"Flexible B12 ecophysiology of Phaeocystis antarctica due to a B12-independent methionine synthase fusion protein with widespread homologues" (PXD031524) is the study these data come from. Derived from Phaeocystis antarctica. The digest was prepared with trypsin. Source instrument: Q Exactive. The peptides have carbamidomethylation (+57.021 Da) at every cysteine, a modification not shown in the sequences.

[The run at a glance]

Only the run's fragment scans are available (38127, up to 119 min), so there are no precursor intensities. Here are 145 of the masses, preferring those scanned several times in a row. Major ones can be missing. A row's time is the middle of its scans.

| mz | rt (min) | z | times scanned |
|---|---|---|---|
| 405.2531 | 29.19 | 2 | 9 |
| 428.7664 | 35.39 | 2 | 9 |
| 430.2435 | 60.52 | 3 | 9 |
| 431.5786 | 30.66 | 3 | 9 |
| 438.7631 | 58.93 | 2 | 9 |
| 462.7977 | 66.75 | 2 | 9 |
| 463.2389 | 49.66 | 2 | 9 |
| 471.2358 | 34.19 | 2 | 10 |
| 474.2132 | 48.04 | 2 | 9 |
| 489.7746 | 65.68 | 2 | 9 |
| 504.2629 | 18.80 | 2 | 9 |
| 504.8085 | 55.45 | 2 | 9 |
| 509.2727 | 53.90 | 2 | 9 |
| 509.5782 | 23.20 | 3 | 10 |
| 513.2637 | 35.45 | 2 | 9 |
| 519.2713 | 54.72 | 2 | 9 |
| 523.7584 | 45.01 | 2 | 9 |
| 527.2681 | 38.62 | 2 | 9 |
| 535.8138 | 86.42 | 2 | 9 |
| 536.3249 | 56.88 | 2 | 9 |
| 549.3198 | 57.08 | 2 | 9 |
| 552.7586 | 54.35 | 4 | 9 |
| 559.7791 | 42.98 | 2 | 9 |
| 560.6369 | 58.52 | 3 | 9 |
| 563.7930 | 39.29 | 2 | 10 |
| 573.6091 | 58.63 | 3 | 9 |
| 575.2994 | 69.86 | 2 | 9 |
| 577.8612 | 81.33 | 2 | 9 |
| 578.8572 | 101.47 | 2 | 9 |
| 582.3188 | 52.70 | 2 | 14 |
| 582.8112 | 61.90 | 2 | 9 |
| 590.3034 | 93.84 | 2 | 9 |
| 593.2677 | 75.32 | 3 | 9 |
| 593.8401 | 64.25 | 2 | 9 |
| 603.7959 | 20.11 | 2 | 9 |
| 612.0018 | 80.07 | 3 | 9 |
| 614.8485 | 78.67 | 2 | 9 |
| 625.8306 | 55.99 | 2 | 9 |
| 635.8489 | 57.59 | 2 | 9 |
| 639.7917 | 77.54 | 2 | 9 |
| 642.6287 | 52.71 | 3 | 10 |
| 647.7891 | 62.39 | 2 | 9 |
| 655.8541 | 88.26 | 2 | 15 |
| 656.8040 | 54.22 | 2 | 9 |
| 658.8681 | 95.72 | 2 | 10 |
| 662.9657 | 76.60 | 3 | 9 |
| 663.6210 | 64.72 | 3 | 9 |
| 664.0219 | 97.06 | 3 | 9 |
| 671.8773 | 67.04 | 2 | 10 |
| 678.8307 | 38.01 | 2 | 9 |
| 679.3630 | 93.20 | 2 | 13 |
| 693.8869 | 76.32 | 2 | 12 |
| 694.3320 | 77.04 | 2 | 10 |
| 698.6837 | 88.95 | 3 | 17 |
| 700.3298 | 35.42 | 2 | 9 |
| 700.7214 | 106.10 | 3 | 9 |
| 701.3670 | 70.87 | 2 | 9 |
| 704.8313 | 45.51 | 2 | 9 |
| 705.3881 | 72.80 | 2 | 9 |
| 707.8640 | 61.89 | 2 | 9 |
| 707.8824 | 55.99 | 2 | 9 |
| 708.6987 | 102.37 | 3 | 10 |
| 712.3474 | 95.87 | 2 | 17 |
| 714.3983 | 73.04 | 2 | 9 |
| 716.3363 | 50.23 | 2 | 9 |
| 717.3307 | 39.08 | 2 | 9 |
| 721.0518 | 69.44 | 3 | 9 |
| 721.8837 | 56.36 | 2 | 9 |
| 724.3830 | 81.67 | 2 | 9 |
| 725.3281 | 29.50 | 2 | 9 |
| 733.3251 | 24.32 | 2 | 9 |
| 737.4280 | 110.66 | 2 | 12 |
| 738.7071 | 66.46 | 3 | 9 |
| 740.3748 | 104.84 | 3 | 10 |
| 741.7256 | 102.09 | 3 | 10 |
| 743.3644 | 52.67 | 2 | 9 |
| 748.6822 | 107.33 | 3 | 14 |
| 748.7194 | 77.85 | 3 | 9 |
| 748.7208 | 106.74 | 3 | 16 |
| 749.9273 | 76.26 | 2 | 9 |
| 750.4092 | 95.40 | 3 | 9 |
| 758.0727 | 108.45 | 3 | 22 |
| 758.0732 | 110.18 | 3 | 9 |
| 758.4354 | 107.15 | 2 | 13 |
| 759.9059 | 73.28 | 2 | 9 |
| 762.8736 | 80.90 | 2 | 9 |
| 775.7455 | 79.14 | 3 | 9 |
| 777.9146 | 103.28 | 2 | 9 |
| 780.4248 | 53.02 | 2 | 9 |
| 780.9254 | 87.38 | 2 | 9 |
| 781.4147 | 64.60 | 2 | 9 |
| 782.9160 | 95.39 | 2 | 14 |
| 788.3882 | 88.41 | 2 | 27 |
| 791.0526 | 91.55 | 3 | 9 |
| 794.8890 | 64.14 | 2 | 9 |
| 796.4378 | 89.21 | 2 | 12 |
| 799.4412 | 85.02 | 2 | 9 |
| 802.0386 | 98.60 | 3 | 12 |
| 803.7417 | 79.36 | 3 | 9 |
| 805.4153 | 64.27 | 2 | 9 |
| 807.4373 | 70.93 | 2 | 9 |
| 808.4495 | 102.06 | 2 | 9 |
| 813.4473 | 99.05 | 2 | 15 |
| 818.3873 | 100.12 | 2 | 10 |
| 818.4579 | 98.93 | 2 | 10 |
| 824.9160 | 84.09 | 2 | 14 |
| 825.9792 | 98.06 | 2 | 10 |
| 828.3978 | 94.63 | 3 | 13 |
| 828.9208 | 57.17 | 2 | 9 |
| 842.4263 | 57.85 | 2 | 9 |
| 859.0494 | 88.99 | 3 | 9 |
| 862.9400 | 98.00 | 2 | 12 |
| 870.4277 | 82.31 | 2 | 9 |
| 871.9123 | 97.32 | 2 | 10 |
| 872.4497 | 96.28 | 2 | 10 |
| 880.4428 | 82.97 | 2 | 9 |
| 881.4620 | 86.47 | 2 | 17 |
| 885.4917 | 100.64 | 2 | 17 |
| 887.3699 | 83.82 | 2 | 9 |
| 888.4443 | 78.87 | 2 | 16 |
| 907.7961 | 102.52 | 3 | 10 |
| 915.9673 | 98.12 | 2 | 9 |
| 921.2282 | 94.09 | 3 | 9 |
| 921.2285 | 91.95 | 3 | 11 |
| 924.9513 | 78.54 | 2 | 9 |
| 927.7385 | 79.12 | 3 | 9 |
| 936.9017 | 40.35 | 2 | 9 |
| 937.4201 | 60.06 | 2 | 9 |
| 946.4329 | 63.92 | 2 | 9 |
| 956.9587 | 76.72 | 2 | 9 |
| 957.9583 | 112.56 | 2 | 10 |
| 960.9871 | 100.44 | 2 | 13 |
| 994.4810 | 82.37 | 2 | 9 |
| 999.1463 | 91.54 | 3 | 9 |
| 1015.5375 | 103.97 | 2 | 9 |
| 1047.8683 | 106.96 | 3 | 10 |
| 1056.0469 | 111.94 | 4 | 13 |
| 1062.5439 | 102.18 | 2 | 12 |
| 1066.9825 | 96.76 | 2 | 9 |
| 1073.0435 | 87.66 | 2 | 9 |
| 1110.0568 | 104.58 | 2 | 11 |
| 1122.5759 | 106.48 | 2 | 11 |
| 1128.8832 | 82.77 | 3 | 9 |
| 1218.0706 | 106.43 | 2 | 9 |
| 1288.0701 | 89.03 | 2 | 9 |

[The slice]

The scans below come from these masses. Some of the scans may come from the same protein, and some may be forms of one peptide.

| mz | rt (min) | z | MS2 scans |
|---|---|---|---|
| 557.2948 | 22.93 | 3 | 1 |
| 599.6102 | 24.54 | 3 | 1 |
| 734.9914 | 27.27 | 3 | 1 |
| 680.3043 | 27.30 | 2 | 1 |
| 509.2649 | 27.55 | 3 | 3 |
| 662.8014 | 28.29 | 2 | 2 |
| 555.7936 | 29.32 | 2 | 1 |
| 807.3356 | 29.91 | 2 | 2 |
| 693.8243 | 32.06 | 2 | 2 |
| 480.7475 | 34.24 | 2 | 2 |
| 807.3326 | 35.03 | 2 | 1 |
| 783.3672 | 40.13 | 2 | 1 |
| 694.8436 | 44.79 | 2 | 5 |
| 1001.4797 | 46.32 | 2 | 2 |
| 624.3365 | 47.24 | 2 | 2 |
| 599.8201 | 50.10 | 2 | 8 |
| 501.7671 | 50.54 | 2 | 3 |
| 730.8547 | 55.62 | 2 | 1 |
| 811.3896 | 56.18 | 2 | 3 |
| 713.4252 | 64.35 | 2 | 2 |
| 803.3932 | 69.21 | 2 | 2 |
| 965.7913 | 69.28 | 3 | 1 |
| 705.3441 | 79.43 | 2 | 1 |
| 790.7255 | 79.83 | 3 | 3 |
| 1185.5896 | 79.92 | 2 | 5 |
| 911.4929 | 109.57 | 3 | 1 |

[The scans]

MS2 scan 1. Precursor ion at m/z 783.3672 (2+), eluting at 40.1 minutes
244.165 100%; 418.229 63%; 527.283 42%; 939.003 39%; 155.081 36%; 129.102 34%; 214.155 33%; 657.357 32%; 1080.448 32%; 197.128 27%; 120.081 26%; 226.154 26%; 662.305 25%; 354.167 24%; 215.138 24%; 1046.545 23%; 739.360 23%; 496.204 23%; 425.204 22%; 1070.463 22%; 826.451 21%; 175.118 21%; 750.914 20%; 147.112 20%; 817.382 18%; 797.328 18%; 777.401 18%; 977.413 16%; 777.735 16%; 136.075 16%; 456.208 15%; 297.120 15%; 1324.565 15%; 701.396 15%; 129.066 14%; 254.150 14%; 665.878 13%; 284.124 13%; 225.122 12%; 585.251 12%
Sequence: QIEAFCCPAAPSSK [90%]
Source protein: Uncharacterized protein (PANT1444_LOCUS1720, A0A7S0HCT9)
Peak assignments: 120.08 is immonium F, 129.10 is y1-H2O, 147.11 is y1, 214.16 is a2, 225.12 is b2-NH3, 354.17 is b3-NH3, 418.23 is y4, 425.20 is b4-NH3, 657.36 is y7, 817.38 is y8, 977.41 is y9, 1324.57 is y12

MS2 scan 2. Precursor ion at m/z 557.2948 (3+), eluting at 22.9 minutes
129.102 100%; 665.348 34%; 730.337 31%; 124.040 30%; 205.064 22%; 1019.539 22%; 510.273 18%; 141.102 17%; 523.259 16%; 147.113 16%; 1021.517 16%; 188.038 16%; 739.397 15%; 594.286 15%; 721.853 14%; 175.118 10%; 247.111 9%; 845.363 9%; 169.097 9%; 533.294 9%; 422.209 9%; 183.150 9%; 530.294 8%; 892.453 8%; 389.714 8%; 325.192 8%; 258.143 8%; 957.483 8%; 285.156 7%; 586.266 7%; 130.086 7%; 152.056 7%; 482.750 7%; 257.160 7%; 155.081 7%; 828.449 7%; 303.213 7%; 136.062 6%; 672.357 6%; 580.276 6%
Sequence: KVGQVHEGQLATM(+15.99)QK [99%]
Source protein: 50S ribosomal protein L35 (PANT1444_LOCUS186, A0A7S0H8E6)
Peak assignments: 129.10 is y1-H2O, 130.09 is y1-NH3, 147.11 is y1, 257.16 is y2-H2O, 258.14 is y2-NH3, 285.16 is internal-VGQ, 325.19 is b6^2+, 389.71 is b7^2+, 422.21 is y3, 523.26 is y4, 530.29 is y5-CH4SO, 594.29 is y5, 721.85 is y13^2+, 892.45 is y8, 1021.52 is y9

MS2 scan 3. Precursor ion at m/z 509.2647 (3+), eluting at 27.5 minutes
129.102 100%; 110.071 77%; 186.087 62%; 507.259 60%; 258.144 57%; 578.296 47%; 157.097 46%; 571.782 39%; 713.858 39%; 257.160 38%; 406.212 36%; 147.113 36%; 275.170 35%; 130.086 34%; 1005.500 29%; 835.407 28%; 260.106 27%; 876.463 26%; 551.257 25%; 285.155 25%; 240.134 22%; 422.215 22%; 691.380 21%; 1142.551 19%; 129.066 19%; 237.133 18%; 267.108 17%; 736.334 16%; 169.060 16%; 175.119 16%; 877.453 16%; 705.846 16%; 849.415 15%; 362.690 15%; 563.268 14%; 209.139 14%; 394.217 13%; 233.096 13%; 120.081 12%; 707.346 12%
Sequence: VGQVHEGQLATMQK [99%]
Source protein: 50S ribosomal protein L35 (PANT1444_LOCUS186, A0A7S0H8E6)
Peak assignments: 110.07 is immonium H, 129.10 is a2, 130.09 is y1-NH3, 147.11 is y1, 157.10 is b2, 186.09 is internal-GQ, 209.14 is internal-VH-CO, 233.10 is internal-TM, 237.13 is internal-VH, 257.16 is a3, 258.14 is y2-NH3, 260.11 is internal-MQ, 267.11 is internal-HE, 275.17 is y2, 285.16 is b3, 406.21 is y3, 422.22 is internal-GQVH, 507.26 is y4, 563.27 is y10-NH3^2+, 571.78 is y10^2+, 578.30 is y5, 691.38 is y6, 707.35 is b7, 713.86 is y13^2+, 835.41 is b8, 876.46 is y8, 1005.50 is y9, 1142.55 is y10

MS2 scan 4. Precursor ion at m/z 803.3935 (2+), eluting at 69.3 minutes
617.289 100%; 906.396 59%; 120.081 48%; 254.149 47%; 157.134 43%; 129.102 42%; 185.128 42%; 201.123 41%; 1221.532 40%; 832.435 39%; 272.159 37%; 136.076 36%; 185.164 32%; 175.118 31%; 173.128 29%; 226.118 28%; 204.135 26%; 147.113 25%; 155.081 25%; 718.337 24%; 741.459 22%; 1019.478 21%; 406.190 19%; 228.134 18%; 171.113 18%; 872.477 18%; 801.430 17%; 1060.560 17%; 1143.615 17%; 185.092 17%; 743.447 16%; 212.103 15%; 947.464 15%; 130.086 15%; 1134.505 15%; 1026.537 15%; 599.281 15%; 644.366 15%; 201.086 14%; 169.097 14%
Sequence: ALSLSDLGMTPNSDGK [99%]
Source protein: Ribosome recycling factor domain-containing protein (PANT1444_LOCUS6388, A0A7S0EBF2)
Peak assignments: 129.10 is y1-H2O, 130.09 is y1-NH3, 147.11 is y1, 157.13 is a2, 171.11 is internal-LG, 173.13 is internal-LS-CO, 185.13 is b2, 201.12 is internal-LS, 204.14 is y2, 212.10 is internal-PN, 254.15 is b3-H2O, 272.16 is b3, 406.19 is y4, 599.28 is y6-H2O, 617.29 is y6, 718.34 is y7, 906.40 is y9, 1019.48 is y10, 1134.51 is y11, 1221.53 is y12

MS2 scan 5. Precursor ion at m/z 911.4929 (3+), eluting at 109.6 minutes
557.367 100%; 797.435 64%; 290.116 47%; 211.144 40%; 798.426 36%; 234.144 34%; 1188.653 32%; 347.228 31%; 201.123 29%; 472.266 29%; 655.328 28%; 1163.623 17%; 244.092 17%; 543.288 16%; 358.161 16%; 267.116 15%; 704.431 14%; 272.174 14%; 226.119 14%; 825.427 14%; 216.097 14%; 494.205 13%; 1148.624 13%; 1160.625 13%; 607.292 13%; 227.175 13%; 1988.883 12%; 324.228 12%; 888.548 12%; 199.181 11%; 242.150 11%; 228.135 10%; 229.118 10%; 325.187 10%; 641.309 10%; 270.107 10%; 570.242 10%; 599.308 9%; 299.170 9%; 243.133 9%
Sequence: AAM(+15.99)FGIIGM(+15.99)ISHVALGQDALFPIISK [90%]
Source protein: Uncharacterized protein (PANT1444_LOCUS8497, A0A7S0HFU8)
Peak assignments: 226.12 is b3-CH4SO, 234.14 is y2, 242.15 is internal-ALG, 290.12 is b3, 299.17 is internal-LGQ, 324.23 is internal-PII, 347.23 is y3, 494.21 is b5, 543.29 is b6-CH4SO, 557.37 is y5, 607.29 is b6, 704.43 is y6, 888.55 is y8, 1148.62 is y22^2+, 1188.65 is y11

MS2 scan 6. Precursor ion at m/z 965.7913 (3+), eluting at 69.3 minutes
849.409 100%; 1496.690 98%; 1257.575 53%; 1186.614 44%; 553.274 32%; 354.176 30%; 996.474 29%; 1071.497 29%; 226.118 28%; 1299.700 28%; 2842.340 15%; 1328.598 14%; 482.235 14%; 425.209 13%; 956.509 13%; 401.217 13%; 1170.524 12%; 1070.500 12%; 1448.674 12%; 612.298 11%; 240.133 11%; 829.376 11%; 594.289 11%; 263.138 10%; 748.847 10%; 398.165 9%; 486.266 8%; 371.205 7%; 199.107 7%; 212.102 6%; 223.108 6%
Sequence: GQQSIFDAPQQQAPAASSSFPSYTPER [90%]
Source protein: Uncharacterized protein (PANT1444_LOCUS9256, A0A7S0EM88)
Peak assignments: 199.11 is internal-TP, 226.12 is internal-PQ, 240.13 is internal-APA, 354.18 is internal-PQQ, 401.22 is y3, 425.21 is y7^2+, 482.24 is internal-PQQQ, 553.27 is internal-PQQQA, 748.85 is y14^2+, 829.38 is b8-H2O, 849.41 is y7, 996.47 is y8, 1170.52 is y10, 1257.58 is y11, 1328.60 is b12, 1496.69 is b14

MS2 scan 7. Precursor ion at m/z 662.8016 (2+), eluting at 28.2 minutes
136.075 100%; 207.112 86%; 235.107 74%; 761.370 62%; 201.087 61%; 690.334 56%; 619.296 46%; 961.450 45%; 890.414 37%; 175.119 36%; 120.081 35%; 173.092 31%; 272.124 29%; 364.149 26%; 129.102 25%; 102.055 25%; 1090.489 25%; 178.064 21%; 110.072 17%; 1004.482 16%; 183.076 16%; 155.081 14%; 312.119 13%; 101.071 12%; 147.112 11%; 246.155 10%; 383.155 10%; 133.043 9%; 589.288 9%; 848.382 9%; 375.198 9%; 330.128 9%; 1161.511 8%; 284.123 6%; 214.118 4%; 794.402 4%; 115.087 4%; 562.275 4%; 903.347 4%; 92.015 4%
Sequence: YAEAEAAGNCLR [99%]
Source protein: Homoserine dehydrogenase (PANT1444_LOCUS6601, A0A7S0EDE8)
Peak assignments: 102.06 is immonium E, 133.04 is immonium C(cam), 136.08 is immonium Y, 173.09 is internal-AE-CO, 175.12 is y1, 183.08 is internal-AE-H2O, 201.09 is internal-AE, 207.11 is a2, 235.11 is b2, 272.12 is internal-AEA, 312.12 is internal-EAE-H2O, 330.13 is internal-EAE, 364.15 is b3, 562.28 is y4, 619.30 is y5, 690.33 is y6, 761.37 is y7, 890.41 is y8, 961.45 is y9, 1090.49 is y10

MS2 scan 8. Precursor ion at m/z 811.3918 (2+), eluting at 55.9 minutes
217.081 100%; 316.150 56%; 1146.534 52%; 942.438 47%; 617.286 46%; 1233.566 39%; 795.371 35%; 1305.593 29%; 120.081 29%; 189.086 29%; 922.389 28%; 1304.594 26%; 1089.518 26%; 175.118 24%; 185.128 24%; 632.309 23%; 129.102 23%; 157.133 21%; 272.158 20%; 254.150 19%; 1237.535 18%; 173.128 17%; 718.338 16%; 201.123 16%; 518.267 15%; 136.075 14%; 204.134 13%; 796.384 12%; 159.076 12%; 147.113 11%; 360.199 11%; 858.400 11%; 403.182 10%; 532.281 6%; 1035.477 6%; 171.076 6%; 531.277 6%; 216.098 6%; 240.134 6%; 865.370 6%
Compared with scan 4, the neutral mass is about 16.00 Da heavier. The peaks in common include scan 4's b2, b3, y1, y2, y6 and y7. Moved by the same mass: that scan's y9 to 922.39, y10 to 1035.48, y12 to 1237.54.
Sequence: ALSLSDLGM(+15.99)TPNSDGK [99%]
Source protein: Ribosome recycling factor domain-containing protein (PANT1444_LOCUS6388, A0A7S0EBF2)
Peak assignments: 129.10 is y1-H2O, 147.11 is y1, 157.13 is a2, 185.13 is b2, 204.13 is y2, 254.15 is b3-H2O, 272.16 is b3, 403.18 is internal-SLSD, 617.29 is y6, 718.34 is y7, 858.40 is y9-CH4SO, 865.37 is y8, 922.39 is y9, 1035.48 is y10, 1237.54 is y12
Likely also present: SEVASGFFYNSAGQR [z=2] - 175.12 is y1, 217.08 is b2, 316.15 is b3, 360.20 is y3, 518.27 is y5, 632.31 is y6, 795.37 is y7, 942.44 is y8, 1146.53 is y10, 1233.57 is y11, 1304.59 is y12

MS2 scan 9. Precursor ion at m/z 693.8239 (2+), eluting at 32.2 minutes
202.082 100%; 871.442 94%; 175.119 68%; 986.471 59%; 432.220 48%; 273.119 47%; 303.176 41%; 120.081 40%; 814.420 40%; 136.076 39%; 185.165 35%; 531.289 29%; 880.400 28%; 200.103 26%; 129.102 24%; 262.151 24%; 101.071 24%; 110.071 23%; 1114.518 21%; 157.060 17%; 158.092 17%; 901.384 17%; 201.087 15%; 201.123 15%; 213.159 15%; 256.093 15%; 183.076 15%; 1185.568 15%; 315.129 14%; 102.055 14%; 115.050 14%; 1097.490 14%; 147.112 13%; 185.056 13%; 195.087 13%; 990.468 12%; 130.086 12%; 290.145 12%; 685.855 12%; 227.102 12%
Sequence: SNAQDGPWVEQR [99%]
Source protein: Delta-aminolevulinic acid dehydratase (PANT1444_LOCUS9313, A0A7S0EJM0)
Peak assignments: 101.07 is immonium Q, 102.06 is immonium E, 158.09 is y1-NH3, 175.12 is y1, 185.06 is b2-NH3, 200.10 is internal-AQ, 202.08 is b2, 256.09 is b3-NH3, 273.12 is b3, 303.18 is y2, 315.13 is internal-AQD, 432.22 is y3, 531.29 is y4, 814.42 is y6, 871.44 is y7, 986.47 is y8, 1097.49 is y9-NH3, 1114.52 is y9, 1185.57 is y10

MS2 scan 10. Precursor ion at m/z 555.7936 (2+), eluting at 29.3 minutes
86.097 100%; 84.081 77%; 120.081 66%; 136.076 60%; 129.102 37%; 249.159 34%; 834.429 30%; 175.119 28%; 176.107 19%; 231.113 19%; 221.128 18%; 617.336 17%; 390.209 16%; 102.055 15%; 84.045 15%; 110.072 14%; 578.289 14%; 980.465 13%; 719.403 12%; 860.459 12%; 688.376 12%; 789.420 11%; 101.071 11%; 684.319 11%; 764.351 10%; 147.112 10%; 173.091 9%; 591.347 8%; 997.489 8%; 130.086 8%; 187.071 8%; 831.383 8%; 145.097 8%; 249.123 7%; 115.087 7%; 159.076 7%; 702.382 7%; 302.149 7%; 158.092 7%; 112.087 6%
Sequence: IYDQTLTTR [99%]
Source protein: Uncharacterized protein (PANT1444_LOCUS1720, A0A7S0HCT9)
Peak assignments: 84.05 is immonium Q-NH3, 86.10 is immonium L/I, 101.07 is immonium Q, 112.09 is immonium R-NH3, 136.08 is immonium Y, 158.09 is y1-NH3, 175.12 is y1, 249.16 is a2, 591.35 is y5, 702.38 is y6-NH3, 719.40 is y6, 834.43 is y7, 980.47 is y8-NH3, 997.49 is y8

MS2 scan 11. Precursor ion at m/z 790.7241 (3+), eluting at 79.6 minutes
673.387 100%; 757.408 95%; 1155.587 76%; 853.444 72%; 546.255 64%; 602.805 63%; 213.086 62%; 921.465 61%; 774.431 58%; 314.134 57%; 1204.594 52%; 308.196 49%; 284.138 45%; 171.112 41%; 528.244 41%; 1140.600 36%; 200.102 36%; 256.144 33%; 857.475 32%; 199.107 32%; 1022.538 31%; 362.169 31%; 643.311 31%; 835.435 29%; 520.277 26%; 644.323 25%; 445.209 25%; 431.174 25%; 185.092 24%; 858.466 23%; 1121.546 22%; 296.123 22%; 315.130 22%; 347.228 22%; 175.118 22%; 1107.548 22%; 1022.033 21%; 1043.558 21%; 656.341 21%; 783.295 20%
Sequence: TPPSYPPIPDTPWM(+15.99)TPTQSLK [99%]
Source protein: Ubiquitin-like domain-containing protein (PANT1444_LOCUS358, A0A7S0H5B8)
Peak assignments: 171.11 is a2, 185.09 is internal-PS, 199.11 is b2, 213.09 is internal-PD, 256.14 is internal-PW-CO, 284.14 is internal-PW, 296.12 is internal-PDT-H2O, 308.20 is internal-PPI, 314.13 is internal-PDT, 347.23 is y3, 431.17 is internal-PWM(+15.99), 445.21 is internal-PPSY, 520.28 is internal-PPIPD, 528.24 is b5-H2O, 546.26 is b5, 602.81 is y10^2+, 643.31 is b6, 644.32 is y11-H2O^2+, 673.39 is y6, 757.41 is y7-NH3, 774.43 is y7, 835.44 is b8-H2O, 853.44 is b8, 857.48 is y8-CH4SO, 921.47 is y8, 1107.55 is y9, 1140.60 is y10-CH4SO, 1204.59 is y10

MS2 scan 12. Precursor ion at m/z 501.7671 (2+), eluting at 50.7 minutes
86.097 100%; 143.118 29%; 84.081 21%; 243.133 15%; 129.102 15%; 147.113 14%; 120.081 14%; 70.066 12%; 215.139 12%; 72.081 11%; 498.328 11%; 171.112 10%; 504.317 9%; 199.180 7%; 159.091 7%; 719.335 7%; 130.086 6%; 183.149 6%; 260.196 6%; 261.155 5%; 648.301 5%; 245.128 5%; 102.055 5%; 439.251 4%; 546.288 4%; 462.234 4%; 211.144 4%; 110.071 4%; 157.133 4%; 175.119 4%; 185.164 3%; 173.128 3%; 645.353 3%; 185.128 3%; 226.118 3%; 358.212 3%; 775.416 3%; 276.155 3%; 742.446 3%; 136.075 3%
Sequence: GIIAADWEK [99%]
Source protein: Nucleoside-diphosphate kinase (PANT1444_LOCUS9086, A0A7S0EJZ2)
Peak assignments: 84.08 is immonium K-NH3, 86.10 is immonium L/I, 102.06 is immonium E, 129.10 is y1-H2O, 130.09 is y1-NH3, 143.12 is a2, 147.11 is y1, 157.13 is internal-IA-CO, 159.09 is immonium W, 171.11 is b2, 185.13 is internal-IA, 276.16 is y2, 462.23 is y3, 648.30 is y5, 719.34 is y6

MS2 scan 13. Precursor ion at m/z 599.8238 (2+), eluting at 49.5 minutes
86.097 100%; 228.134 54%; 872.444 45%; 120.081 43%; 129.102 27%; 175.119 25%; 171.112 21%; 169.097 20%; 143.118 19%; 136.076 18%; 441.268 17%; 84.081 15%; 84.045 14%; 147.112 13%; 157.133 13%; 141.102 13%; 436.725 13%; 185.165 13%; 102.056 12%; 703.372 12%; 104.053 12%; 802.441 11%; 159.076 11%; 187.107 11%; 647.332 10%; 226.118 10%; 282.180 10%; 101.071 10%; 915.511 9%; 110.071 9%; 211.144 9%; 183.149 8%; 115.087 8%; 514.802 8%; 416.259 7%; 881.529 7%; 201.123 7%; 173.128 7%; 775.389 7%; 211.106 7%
Sequence: LNVPQLTEER [99%]
Source protein: Ribosome recycling factor domain-containing protein (PANT1444_LOCUS6388, A0A7S0EBF2)
Peak assignments: 84.05 is immonium E-H2O, 86.10 is immonium L/I, 101.07 is immonium Q, 102.06 is immonium E, 175.12 is y1, 211.11 is b2-NH3, 228.13 is b2, 436.73 is y7^2+, 647.33 is y5, 775.39 is y6, 872.44 is y7

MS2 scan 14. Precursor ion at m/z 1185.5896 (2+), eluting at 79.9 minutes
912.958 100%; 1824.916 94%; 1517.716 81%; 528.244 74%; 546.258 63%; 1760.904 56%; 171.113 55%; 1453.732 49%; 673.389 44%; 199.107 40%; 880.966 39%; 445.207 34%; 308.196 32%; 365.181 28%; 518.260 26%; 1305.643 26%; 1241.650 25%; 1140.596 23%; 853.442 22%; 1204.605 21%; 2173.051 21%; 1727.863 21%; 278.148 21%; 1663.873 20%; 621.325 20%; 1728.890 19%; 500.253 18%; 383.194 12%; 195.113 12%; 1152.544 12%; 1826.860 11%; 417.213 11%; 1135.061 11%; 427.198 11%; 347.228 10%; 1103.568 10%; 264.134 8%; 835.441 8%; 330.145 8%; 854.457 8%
The same neutral mass as scan 11, in a different charge state and at about the same time. Shared peaks include scan 11's b2, b5, b8, y3, y6 and y10.
Sequence: TPPSYPPIPDTPWM(+15.99)TPTQSLK [99%]
Source protein: Ubiquitin-like domain-containing protein (PANT1444_LOCUS358, A0A7S0H5B8)
Peak assignments: 171.11 is a2, 195.11 is internal-PP, 199.11 is b2, 278.15 is b3-H2O, 308.20 is internal-PPI, 347.23 is y3, 365.18 is b4-H2O, 383.19 is b4, 445.21 is internal-PPSY, 518.26 is a5, 528.24 is b5-H2O, 546.26 is b5, 621.33 is internal-PPIPDT, 673.39 is y6, 835.44 is b8-H2O, 853.44 is b8, 880.97 is y16-CH4SO^2+, 912.96 is y16^2+, 1135.06 is y20^2+, 1140.60 is y10-CH4SO, 1204.61 is y10, 1241.65 is y11-CH4SO, 1305.64 is y11, 1453.73 is y13-CH4SO, 1517.72 is y13, 1663.87 is y15-CH4SO, 1727.86 is y15, 1824.92 is y16

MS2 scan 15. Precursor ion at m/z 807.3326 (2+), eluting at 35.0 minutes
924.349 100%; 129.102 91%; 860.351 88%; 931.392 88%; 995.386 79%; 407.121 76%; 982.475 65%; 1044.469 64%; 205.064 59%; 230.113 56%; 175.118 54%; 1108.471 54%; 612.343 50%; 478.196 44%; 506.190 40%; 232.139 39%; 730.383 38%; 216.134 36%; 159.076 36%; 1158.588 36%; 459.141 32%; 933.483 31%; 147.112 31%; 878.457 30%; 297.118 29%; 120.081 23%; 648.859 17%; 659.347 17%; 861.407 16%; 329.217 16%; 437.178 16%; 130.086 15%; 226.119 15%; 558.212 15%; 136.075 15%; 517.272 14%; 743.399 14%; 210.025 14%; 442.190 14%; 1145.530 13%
Sequence: M(+15.99)GSDVIAPSDM(+15.99)MDGR [55%]; M(+15.99)GSDVIAPSDMM(+15.99)DGR [45%]
Source protein: Delta-aminolevulinic acid dehydratase (PANT1444_LOCUS9313, A0A7S0EJM0)
Peak assignments for the leading candidate: 175.12 is y1, 205.06 is b2, 232.14 is y2, 407.12 is b4, 442.19 is b5-CH4SO, 478.20 is a5, 506.19 is b5, 860.35 is y8-CH4SO, 924.35 is y8, 931.39 is y9-CH4SO, 995.39 is y9, 1044.47 is y10-CH4SO, 1108.47 is y10

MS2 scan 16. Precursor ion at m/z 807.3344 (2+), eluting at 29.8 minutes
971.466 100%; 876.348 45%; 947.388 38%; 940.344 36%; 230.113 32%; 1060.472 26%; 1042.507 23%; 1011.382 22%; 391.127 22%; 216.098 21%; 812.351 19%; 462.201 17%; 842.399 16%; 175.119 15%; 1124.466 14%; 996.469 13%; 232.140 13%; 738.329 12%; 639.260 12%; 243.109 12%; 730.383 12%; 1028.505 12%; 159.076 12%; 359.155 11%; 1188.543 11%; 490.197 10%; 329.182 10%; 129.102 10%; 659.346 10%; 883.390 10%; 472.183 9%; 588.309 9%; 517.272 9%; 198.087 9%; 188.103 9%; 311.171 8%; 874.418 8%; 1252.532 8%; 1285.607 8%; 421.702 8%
Sequence: MGSDVIAPSDM(+15.99)M(+15.99)DGR [90%]
Source protein: Delta-aminolevulinic acid dehydratase (PANT1444_LOCUS9313, A0A7S0EJM0)
Peak assignments: 175.12 is y1, 232.14 is y2, 359.16 is internal-GSDV, 391.13 is b4, 462.20 is a5, 472.18 is b5-H2O, 490.20 is b5, 876.35 is y8-CH4SO, 940.34 is y8, 947.39 is y9-CH4SO, 1011.38 is y9, 1060.47 is y10-CH4SO, 1124.47 is y10
Likely also present: SAAMCSQM(+15.99)AAANLDR [z=2] - 159.08 is b2, 230.11 is b3, 517.27 is y4, 588.31 is y5, 659.35 is y6, 730.38 is y7, 1252.53 is y11

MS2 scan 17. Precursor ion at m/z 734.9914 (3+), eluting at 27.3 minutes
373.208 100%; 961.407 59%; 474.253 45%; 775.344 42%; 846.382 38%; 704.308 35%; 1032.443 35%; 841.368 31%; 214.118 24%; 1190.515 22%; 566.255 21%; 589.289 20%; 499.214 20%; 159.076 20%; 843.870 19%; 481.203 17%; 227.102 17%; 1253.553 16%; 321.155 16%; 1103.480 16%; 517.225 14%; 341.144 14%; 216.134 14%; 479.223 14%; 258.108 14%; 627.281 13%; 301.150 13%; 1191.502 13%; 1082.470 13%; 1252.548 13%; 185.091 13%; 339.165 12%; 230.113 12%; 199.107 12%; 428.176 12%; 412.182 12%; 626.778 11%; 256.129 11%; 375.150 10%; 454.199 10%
Sequence: AAASSEPGPSSASAADAADDTPEK [99%]
Source protein: Calnexin (PANT1444_LOCUS12933, A0A7S0EX73)
Peak assignments: 159.08 is internal-AS, 185.09 is internal-PS, 199.11 is internal-TP, 214.12 is b3, 227.10 is internal-EP, 230.11 is internal-AAS, 258.11 is internal-AAD, 301.15 is b4, 339.17 is internal-PGPS, 373.21 is y3, 375.15 is internal-ASSE, 474.25 is y4, 481.20 is y9^2+, 499.21 is b6-H2O, 517.23 is b6, 589.29 is y5, 704.31 is y6, 775.34 is y7, 843.87 is y18^2+, 846.38 is y8, 961.41 is y9, 1032.44 is y10, 1082.47 is b13-H2O, 1103.48 is y11, 1190.52 is y12

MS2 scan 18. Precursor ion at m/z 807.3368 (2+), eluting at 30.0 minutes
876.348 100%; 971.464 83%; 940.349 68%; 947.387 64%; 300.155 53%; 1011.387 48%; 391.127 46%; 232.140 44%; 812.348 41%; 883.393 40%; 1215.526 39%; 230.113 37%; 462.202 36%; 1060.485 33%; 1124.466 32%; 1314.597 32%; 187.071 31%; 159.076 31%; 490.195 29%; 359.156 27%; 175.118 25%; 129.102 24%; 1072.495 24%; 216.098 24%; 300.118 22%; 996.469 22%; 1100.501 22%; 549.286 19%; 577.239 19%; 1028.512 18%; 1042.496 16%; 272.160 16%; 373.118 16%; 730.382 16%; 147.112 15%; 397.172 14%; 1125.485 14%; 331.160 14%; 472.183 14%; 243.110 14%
Same precursor as scan 16 and at about the same time. Shared peaks include scan 16's b4, b5, y1, y2, y8, y9 and y10.
Sequence: MGSDVIAPSDM(+15.99)M(+15.99)DGR [90%]
Source protein: Delta-aminolevulinic acid dehydratase (PANT1444_LOCUS9313, A0A7S0EJM0)
Peak assignments: 175.12 is y1, 232.14 is y2, 300.12 is internal-PSD, 359.16 is internal-GSDV, 373.12 is b4-H2O, 391.13 is b4, 462.20 is a5, 472.18 is b5-H2O, 490.20 is b5, 577.24 is y5-CH4SO, 876.35 is y8-CH4SO, 940.35 is y8, 947.39 is y9-CH4SO, 1011.39 is y9, 1124.47 is y10

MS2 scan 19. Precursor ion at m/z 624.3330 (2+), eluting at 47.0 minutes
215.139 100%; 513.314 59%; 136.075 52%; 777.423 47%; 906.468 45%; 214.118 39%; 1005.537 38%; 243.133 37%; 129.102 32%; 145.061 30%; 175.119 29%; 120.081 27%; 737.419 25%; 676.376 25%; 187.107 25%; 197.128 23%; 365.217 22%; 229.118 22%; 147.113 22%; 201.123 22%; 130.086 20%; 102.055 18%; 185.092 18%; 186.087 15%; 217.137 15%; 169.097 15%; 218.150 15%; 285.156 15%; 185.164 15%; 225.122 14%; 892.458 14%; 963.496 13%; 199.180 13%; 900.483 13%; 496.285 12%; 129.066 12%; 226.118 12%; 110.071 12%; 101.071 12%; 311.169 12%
Sequence: EIVETYPQLR [99%]
Source protein: Coatomer subunit beta (PANT1444_LOCUS6532, A0A7S0HJB8)
Peak assignments: 101.07 is immonium Q, 102.06 is a1, 136.08 is immonium Y, 175.12 is y1, 201.12 is internal-VE-CO, 215.14 is a2, 225.12 is b2-H2O, 226.12 is internal-PQ, 229.12 is internal-VE, 243.13 is b2, 496.29 is y4-NH3, 513.31 is y4, 676.38 is y5, 777.42 is y6, 906.47 is y7, 1005.54 is y8

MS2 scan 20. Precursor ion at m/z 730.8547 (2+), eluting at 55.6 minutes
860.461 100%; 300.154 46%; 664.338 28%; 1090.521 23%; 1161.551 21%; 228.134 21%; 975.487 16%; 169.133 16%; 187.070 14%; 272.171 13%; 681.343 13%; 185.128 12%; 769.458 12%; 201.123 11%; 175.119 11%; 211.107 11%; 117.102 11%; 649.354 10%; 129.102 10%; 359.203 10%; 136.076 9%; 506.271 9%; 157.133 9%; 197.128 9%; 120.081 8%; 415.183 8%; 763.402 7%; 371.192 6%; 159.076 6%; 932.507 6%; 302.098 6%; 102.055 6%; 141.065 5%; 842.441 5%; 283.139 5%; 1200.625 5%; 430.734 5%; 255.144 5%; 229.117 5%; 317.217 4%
Sequence: ADIADDPVGTFSPR [99%]
Source protein: Delta-aminolevulinic acid dehydratase (PANT1444_LOCUS9313, A0A7S0EJM0)
Peak assignments: 120.08 is immonium F, 157.13 is internal-IA-CO, 159.08 is a2, 169.13 is internal-PV-CO, 175.12 is y1, 185.13 is internal-IA, 187.07 is b2, 197.13 is internal-PV, 201.12 is internal-DI-CO, 229.12 is internal-DI, 255.14 is y2-NH3, 272.17 is y2, 300.15 is b3, 302.10 is internal-ADD, 359.20 is y3, 371.19 is b4, 415.18 is internal-DIAD, 430.73 is y8^2+, 506.27 is y4, 664.34 is y6, 763.40 is y7, 860.46 is y8, 975.49 is y9, 1090.52 is y10, 1161.55 is y11

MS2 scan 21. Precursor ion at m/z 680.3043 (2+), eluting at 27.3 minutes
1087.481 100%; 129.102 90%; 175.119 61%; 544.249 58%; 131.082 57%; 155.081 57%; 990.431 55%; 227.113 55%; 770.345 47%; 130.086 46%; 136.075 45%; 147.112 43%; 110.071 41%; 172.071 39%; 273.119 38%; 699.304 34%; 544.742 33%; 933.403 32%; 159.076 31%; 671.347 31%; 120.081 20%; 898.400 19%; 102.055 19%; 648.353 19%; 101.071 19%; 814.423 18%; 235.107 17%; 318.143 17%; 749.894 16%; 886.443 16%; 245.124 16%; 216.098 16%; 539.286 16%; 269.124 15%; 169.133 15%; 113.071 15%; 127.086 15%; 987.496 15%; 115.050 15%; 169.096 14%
Sequence: GGGTPGYACYGATK [99%]
Source protein: Chlorophyll(Ide) b reductase (PANT1444_LOCUS17194, A0A7S0F7W6)
Peak assignments: 115.05 is b2, 127.09 is internal-PG-CO, 129.10 is y1-H2O, 130.09 is y1-NH3, 131.08 is internal-GT-CO, 136.08 is immonium Y, 147.11 is y1, 155.08 is internal-PG, 159.08 is internal-GT, 172.07 is b3, 216.10 is internal-GGT, 235.11 is internal-YA, 245.12 is a4, 273.12 is b4, 318.14 is internal-PGY, 539.29 is y5, 544.25 is y10^2+, 699.30 is y6, 770.35 is y7, 933.40 is y8, 990.43 is y9, 1087.48 is y10

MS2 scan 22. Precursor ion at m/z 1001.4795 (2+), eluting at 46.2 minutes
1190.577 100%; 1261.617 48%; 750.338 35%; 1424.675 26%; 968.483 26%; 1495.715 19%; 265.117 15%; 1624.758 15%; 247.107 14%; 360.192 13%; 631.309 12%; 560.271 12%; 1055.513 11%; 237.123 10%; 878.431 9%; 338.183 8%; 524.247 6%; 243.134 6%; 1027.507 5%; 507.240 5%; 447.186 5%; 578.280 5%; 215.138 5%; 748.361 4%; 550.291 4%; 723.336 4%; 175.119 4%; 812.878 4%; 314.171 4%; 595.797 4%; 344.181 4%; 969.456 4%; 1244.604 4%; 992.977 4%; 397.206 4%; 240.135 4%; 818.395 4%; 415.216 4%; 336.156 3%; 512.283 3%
Sequence: ELVHDFYNSRYASCLK [70%]
Source protein: PCI domain-containing protein (PANT1444_LOCUS7378, A0A7S0HHU9), if the peptide is right
Peak assignments: 215.14 is a2, 243.13 is b2, 631.31 is b10^2+, 748.36 is b12^2+, 992.98 is prec-NH3^2+, 1261.62 is b10, 1424.68 is b11, 1495.72 is b12

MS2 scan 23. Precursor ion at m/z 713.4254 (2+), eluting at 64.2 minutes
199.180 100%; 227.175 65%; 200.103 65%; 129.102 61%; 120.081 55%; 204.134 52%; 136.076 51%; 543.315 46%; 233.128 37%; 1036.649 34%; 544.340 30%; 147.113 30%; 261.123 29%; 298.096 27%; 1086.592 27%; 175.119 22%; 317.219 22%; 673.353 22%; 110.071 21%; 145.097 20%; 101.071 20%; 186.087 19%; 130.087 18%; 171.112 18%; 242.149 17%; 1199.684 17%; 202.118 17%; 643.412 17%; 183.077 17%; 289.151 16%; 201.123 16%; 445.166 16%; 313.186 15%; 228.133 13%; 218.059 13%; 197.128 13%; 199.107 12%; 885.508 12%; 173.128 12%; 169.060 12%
Sequence: LILSNNQVGGIIGK [99%]
Source protein: K Homology domain-containing protein (PANT1444_LOCUS4918, A0A7S0E7D2)
Peak assignments: 101.07 is immonium Q, 129.10 is y1-H2O, 130.09 is y1-NH3, 147.11 is y1, 199.18 is a2, 204.13 is y2, 227.18 is b2, 228.13 is internal-GGI, 317.22 is y3, 544.34 is y6, 643.41 is y7, 885.51 is y9, 1086.59 is y11, 1199.68 is y12

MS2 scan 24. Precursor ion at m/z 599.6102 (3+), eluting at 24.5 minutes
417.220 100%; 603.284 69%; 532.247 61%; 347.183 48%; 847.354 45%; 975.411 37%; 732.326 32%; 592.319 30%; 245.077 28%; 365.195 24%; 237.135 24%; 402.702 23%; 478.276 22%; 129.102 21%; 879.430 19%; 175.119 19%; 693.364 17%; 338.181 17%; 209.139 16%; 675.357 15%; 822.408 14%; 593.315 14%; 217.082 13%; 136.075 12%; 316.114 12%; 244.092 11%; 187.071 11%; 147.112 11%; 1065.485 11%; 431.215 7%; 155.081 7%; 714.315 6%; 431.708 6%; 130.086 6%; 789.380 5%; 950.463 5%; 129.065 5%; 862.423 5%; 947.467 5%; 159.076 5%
Sequence: HVQLNTEGADEADGGQR [99%]
Source protein: SET domain-containing protein (PANT1444_LOCUS1124, A0A7S0DXE9)
Peak assignments: 129.07 is internal-GA, 159.08 is internal-EG-CO, 175.12 is y1, 187.07 is internal-EG, 209.14 is a2, 217.08 is internal-DE-CO, 237.14 is b2, 244.09 is internal-GAD, 245.08 is internal-DE, 316.11 is internal-ADE, 338.18 is b6-H2O^2+, 347.18 is b6^2+, 365.20 is b3, 402.70 is b7-H2O^2+, 417.22 is y4, 431.22 is b8-H2O^2+, 431.71 is b8-NH3^2+, 478.28 is b4, 532.25 is y5, 592.32 is b5, 603.28 is y6, 675.36 is b6-H2O, 693.36 is b6, 714.32 is y7-H2O, 732.33 is y7, 822.41 is b7, 847.35 is y8, 879.43 is b8, 950.46 is b9, 975.41 is y10, 1065.49 is b10

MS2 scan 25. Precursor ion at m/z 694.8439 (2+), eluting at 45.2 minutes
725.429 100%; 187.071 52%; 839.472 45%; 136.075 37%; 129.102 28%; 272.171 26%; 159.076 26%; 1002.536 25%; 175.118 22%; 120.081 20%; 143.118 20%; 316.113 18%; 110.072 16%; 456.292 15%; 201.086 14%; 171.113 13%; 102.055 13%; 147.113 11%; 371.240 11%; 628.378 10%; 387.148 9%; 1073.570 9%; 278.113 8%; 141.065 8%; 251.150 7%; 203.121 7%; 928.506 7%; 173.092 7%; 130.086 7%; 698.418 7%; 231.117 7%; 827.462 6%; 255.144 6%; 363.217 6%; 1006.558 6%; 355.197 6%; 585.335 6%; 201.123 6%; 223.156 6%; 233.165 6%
Sequence: GEEAYNPSGIVPR [99%]
Source protein: Delta-aminolevulinic acid dehydratase (PANT1444_LOCUS9313, A0A7S0EJM0)
Peak assignments: 102.06 is immonium E, 136.08 is immonium Y, 143.12 is internal-GI-CO, 159.08 is a2, 171.11 is internal-GI, 173.09 is internal-EA-CO, 175.12 is y1, 187.07 is b2, 201.09 is internal-EA, 255.14 is y2-NH3, 272.17 is y2, 278.11 is internal-YN, 316.11 is b3, 355.20 is internal-PSGI, 363.22 is y7^2+, 371.24 is y3, 387.15 is b4, 628.38 is y6, 725.43 is y7, 839.47 is y8, 1002.54 is y9, 1073.57 is y10

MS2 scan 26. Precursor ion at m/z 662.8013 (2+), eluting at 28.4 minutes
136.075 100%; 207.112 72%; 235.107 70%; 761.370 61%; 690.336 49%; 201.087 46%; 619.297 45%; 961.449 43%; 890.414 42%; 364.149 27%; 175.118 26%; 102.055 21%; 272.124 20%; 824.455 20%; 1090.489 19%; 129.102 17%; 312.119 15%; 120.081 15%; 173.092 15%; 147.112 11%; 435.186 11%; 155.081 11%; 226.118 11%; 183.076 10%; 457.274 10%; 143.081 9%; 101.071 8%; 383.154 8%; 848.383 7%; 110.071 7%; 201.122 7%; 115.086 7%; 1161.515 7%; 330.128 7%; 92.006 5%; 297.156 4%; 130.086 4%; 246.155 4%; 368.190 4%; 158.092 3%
Same precursor as scan 7 and at about the same time. The peaks in common include scan 7's b3, y1, y5, y6, y7, y8, y9 and y10.
Sequence: YAEAEAAGNCLR [99%]
Source protein: Homoserine dehydrogenase (PANT1444_LOCUS6601, A0A7S0EDE8)
Peak assignments: 102.06 is immonium E, 115.09 is internal-AA-CO, 136.08 is immonium Y, 143.08 is internal-AA, 158.09 is y1-NH3, 173.09 is internal-AE-CO, 175.12 is y1, 183.08 is internal-AE-H2O, 201.09 is internal-AE, 207.11 is a2, 235.11 is b2, 272.12 is internal-AEA, 312.12 is internal-EAE-H2O, 330.13 is internal-EAE, 364.15 is b3, 435.19 is b4, 619.30 is y5, 690.34 is y6, 761.37 is y7, 890.41 is y8, 961.45 is y9, 1090.49 is y10

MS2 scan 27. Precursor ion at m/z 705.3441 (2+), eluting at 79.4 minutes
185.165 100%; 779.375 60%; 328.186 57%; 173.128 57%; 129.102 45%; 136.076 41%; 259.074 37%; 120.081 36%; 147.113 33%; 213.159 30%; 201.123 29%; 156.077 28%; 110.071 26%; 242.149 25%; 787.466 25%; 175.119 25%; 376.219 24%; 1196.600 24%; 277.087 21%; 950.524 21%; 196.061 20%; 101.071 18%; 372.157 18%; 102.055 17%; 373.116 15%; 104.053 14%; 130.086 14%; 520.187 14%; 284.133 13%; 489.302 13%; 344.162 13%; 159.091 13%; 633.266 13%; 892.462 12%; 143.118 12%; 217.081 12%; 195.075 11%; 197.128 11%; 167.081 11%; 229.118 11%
Sequence: EM(+15.99)IQIPCDFLK [90%]
Source protein: PseI/NeuA/B-like domain-containing protein (PANT1444_LOCUS19897, A0A7S0I2W6)
Peak assignments: 101.07 is immonium Q, 102.06 is a1, 104.05 is immonium M, 120.08 is immonium F, 129.10 is y1-H2O, 130.09 is y1-NH3, 147.11 is y1, 259.07 is b2-H2O, 277.09 is b2, 372.16 is b3-H2O, 373.12 is internal-PCD, 520.19 is internal-PCDF, 633.27 is internal-PCDFL, 779.38 is y6, 892.46 is y7

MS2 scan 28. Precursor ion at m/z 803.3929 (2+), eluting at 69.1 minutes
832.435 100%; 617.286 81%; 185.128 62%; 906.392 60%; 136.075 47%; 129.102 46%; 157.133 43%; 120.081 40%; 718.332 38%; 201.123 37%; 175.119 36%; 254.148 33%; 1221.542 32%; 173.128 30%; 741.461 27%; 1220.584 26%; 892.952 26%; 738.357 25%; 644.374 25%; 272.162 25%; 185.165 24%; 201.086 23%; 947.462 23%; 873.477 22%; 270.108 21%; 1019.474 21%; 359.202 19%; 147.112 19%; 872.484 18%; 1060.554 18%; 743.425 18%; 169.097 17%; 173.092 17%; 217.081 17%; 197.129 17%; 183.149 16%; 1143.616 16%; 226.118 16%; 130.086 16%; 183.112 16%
The same precursor as scan 4 and at about the same time. The peaks in common include that scan's b2, b3, y1, y6, y7, y9, y10 and y12.
Sequence: ALSLSDLGMTPNSDGK [99%]
Source protein: Ribosome recycling factor domain-containing protein (PANT1444_LOCUS6388, A0A7S0EBF2)
Peak assignments: 129.10 is y1-H2O, 130.09 is y1-NH3, 147.11 is y1, 157.13 is a2, 185.13 is b2, 254.15 is b3-H2O, 272.16 is b3, 617.29 is y6, 718.33 is y7, 906.39 is y9, 1019.47 is y10, 1221.54 is y12

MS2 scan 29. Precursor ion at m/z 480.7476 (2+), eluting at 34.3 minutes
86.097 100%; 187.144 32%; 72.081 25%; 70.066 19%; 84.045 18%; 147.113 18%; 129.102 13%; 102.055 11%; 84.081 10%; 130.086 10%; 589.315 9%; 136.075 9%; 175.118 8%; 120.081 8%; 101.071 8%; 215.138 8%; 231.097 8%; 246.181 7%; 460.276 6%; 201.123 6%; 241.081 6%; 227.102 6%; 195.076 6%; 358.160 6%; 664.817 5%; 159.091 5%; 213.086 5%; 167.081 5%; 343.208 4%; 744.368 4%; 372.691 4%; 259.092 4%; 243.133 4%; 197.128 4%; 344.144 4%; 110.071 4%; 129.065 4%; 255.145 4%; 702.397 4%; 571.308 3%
Sequence: EEIEDVVK [99%]
Source protein: PseI/NeuA/B-like domain-containing protein (PANT1444_LOCUS19897, A0A7S0I2W6)
Peak assignments: 72.08 is immonium V, 84.05 is immonium E-H2O, 84.08 is immonium K-NH3, 86.10 is immonium L/I, 102.06 is a1, 129.10 is y1-H2O, 130.09 is y1-NH3, 147.11 is y1, 215.14 is internal-EI-CO, 231.10 is a2, 241.08 is b2-H2O, 243.13 is internal-EI, 246.18 is y2, 259.09 is b2, 344.14 is internal-EDV, 358.16 is internal-IED, 460.28 is y4, 571.31 is y5-H2O, 589.32 is y5, 702.40 is y6

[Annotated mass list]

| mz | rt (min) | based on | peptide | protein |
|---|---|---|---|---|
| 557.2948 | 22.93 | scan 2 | KVGQVHEGQLATM(+15.99)QK | 50S ribosomal protein L35 (A0A7S0H8E6) |
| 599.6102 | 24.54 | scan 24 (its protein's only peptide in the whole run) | HVQLNTEGADEADGGQR | SET domain-containing protein (A0A7S0DXE9) (rests on one peptide) |
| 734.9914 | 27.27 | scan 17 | AAASSEPGPSSASAADAADDTPEK | Calnexin (A0A7S0EX73) |
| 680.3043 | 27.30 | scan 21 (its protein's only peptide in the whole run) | GGGTPGYACYGATK | Chlorophyll(Ide) b reductase (A0A7S0F7W6) (rests on one peptide) |
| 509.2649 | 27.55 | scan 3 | VGQVHEGQLATMQK | 50S ribosomal protein L35 (A0A7S0H8E6) |
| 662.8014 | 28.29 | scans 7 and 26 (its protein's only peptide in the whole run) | YAEAEAAGNCLR | Homoserine dehydrogenase (A0A7S0EDE8) (rests on one peptide) |
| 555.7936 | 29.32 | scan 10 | IYDQTLTTR | Uncharacterized protein (A0A7S0HCT9) |
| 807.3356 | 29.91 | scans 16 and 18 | MGSDVIAPSDM(+15.99)M(+15.99)DGR | Delta-aminolevulinic acid dehydratase (A0A7S0EJM0) |
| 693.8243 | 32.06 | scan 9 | SNAQDGPWVEQR | Delta-aminolevulinic acid dehydratase (A0A7S0EJM0) |
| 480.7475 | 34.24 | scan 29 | EEIEDVVK | PseI/NeuA/B-like domain-containing protein (A0A7S0I2W6) |
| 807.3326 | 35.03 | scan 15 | M(+15.99)GSDVIAPSDM(+15.99)MDGR (site uncertain) | Delta-aminolevulinic acid dehydratase (A0A7S0EJM0) |
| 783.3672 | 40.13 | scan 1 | QIEAFCCPAAPSSK | Uncharacterized protein (A0A7S0HCT9) |
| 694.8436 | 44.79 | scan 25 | GEEAYNPSGIVPR | Delta-aminolevulinic acid dehydratase (A0A7S0EJM0) |
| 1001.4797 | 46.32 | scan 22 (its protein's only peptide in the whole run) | ELVHDFYNSRYASCLK (uncertain) | PCI domain-containing protein (A0A7S0HHU9), if the peptide is right (rests on one peptide) |
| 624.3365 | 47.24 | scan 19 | EIVETYPQLR | Coatomer subunit beta (A0A7S0HJB8) |
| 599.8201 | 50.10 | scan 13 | LNVPQLTEER | Ribosome recycling factor domain-containing protein (A0A7S0EBF2) |
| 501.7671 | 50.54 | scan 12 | GIIAADWEK | Nucleoside-diphosphate kinase (A0A7S0EJZ2) |
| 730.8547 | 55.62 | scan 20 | ADIADDPVGTFSPR | Delta-aminolevulinic acid dehydratase (A0A7S0EJM0) |
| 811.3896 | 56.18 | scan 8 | ALSLSDLGM(+15.99)TPNSDGK | Ribosome recycling factor domain-containing protein (A0A7S0EBF2) |
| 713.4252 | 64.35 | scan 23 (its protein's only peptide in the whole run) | LILSNNQVGGIIGK | K Homology domain-containing protein (A0A7S0E7D2) (rests on one peptide) |
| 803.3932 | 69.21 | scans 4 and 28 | ALSLSDLGMTPNSDGK | Ribosome recycling factor domain-containing protein (A0A7S0EBF2) |
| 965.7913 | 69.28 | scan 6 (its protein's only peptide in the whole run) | GQQSIFDAPQQQAPAASSSFPSYTPER | Uncharacterized protein (A0A7S0EM88) (rests on one peptide) |
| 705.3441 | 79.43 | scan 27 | EM(+15.99)IQIPCDFLK | PseI/NeuA/B-like domain-containing protein (A0A7S0I2W6) |
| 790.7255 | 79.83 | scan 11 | TPPSYPPIPDTPWM(+15.99)TPTQSLK | Ubiquitin-like domain-containing protein (A0A7S0H5B8) |
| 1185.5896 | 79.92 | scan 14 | TPPSYPPIPDTPWM(+15.99)TPTQSLK | Ubiquitin-like domain-containing protein (A0A7S0H5B8) |
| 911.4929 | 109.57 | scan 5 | AAM(+15.99)FGIIGM(+15.99)ISHVALGQDALFPIISK | Uncharacterized protein (A0A7S0HFU8) |

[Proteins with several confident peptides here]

- Scans 1 and 10: 2 peptides of Uncharacterized protein (PANT1444_LOCUS1720, A0A7S0HCT9). These scans cover residues 227-235 and 385-398 of its 716 residues.
- Scans 2 and 3: 2 peptides of 50S ribosomal protein L35 (PANT1444_LOCUS186, A0A7S0H8E6). These scans cover residues 105-119 of its 128 residues.
- Scans 4, 8, 13 and 28: 2 peptides of Ribosome recycling factor domain-containing protein (PANT1444_LOCUS6388, A0A7S0EBF2). These scans cover residues 131-146 and 150-159 of its 234 residues.
- Scans 9, 15, 16, 18, 20 and 25: 4 peptides of Delta-aminolevulinic acid dehydratase (PANT1444_LOCUS9313, A0A7S0EJM0). These scans cover residues 36-49, 56-67, 152-164 and 220-234 of its 391 residues.
- Scans 27 and 29: 2 peptides of PseI/NeuA/B-like domain-containing protein (PANT1444_LOCUS19897, A0A7S0I2W6). These scans cover residues 123-133 and 166-173 of its 307 residues.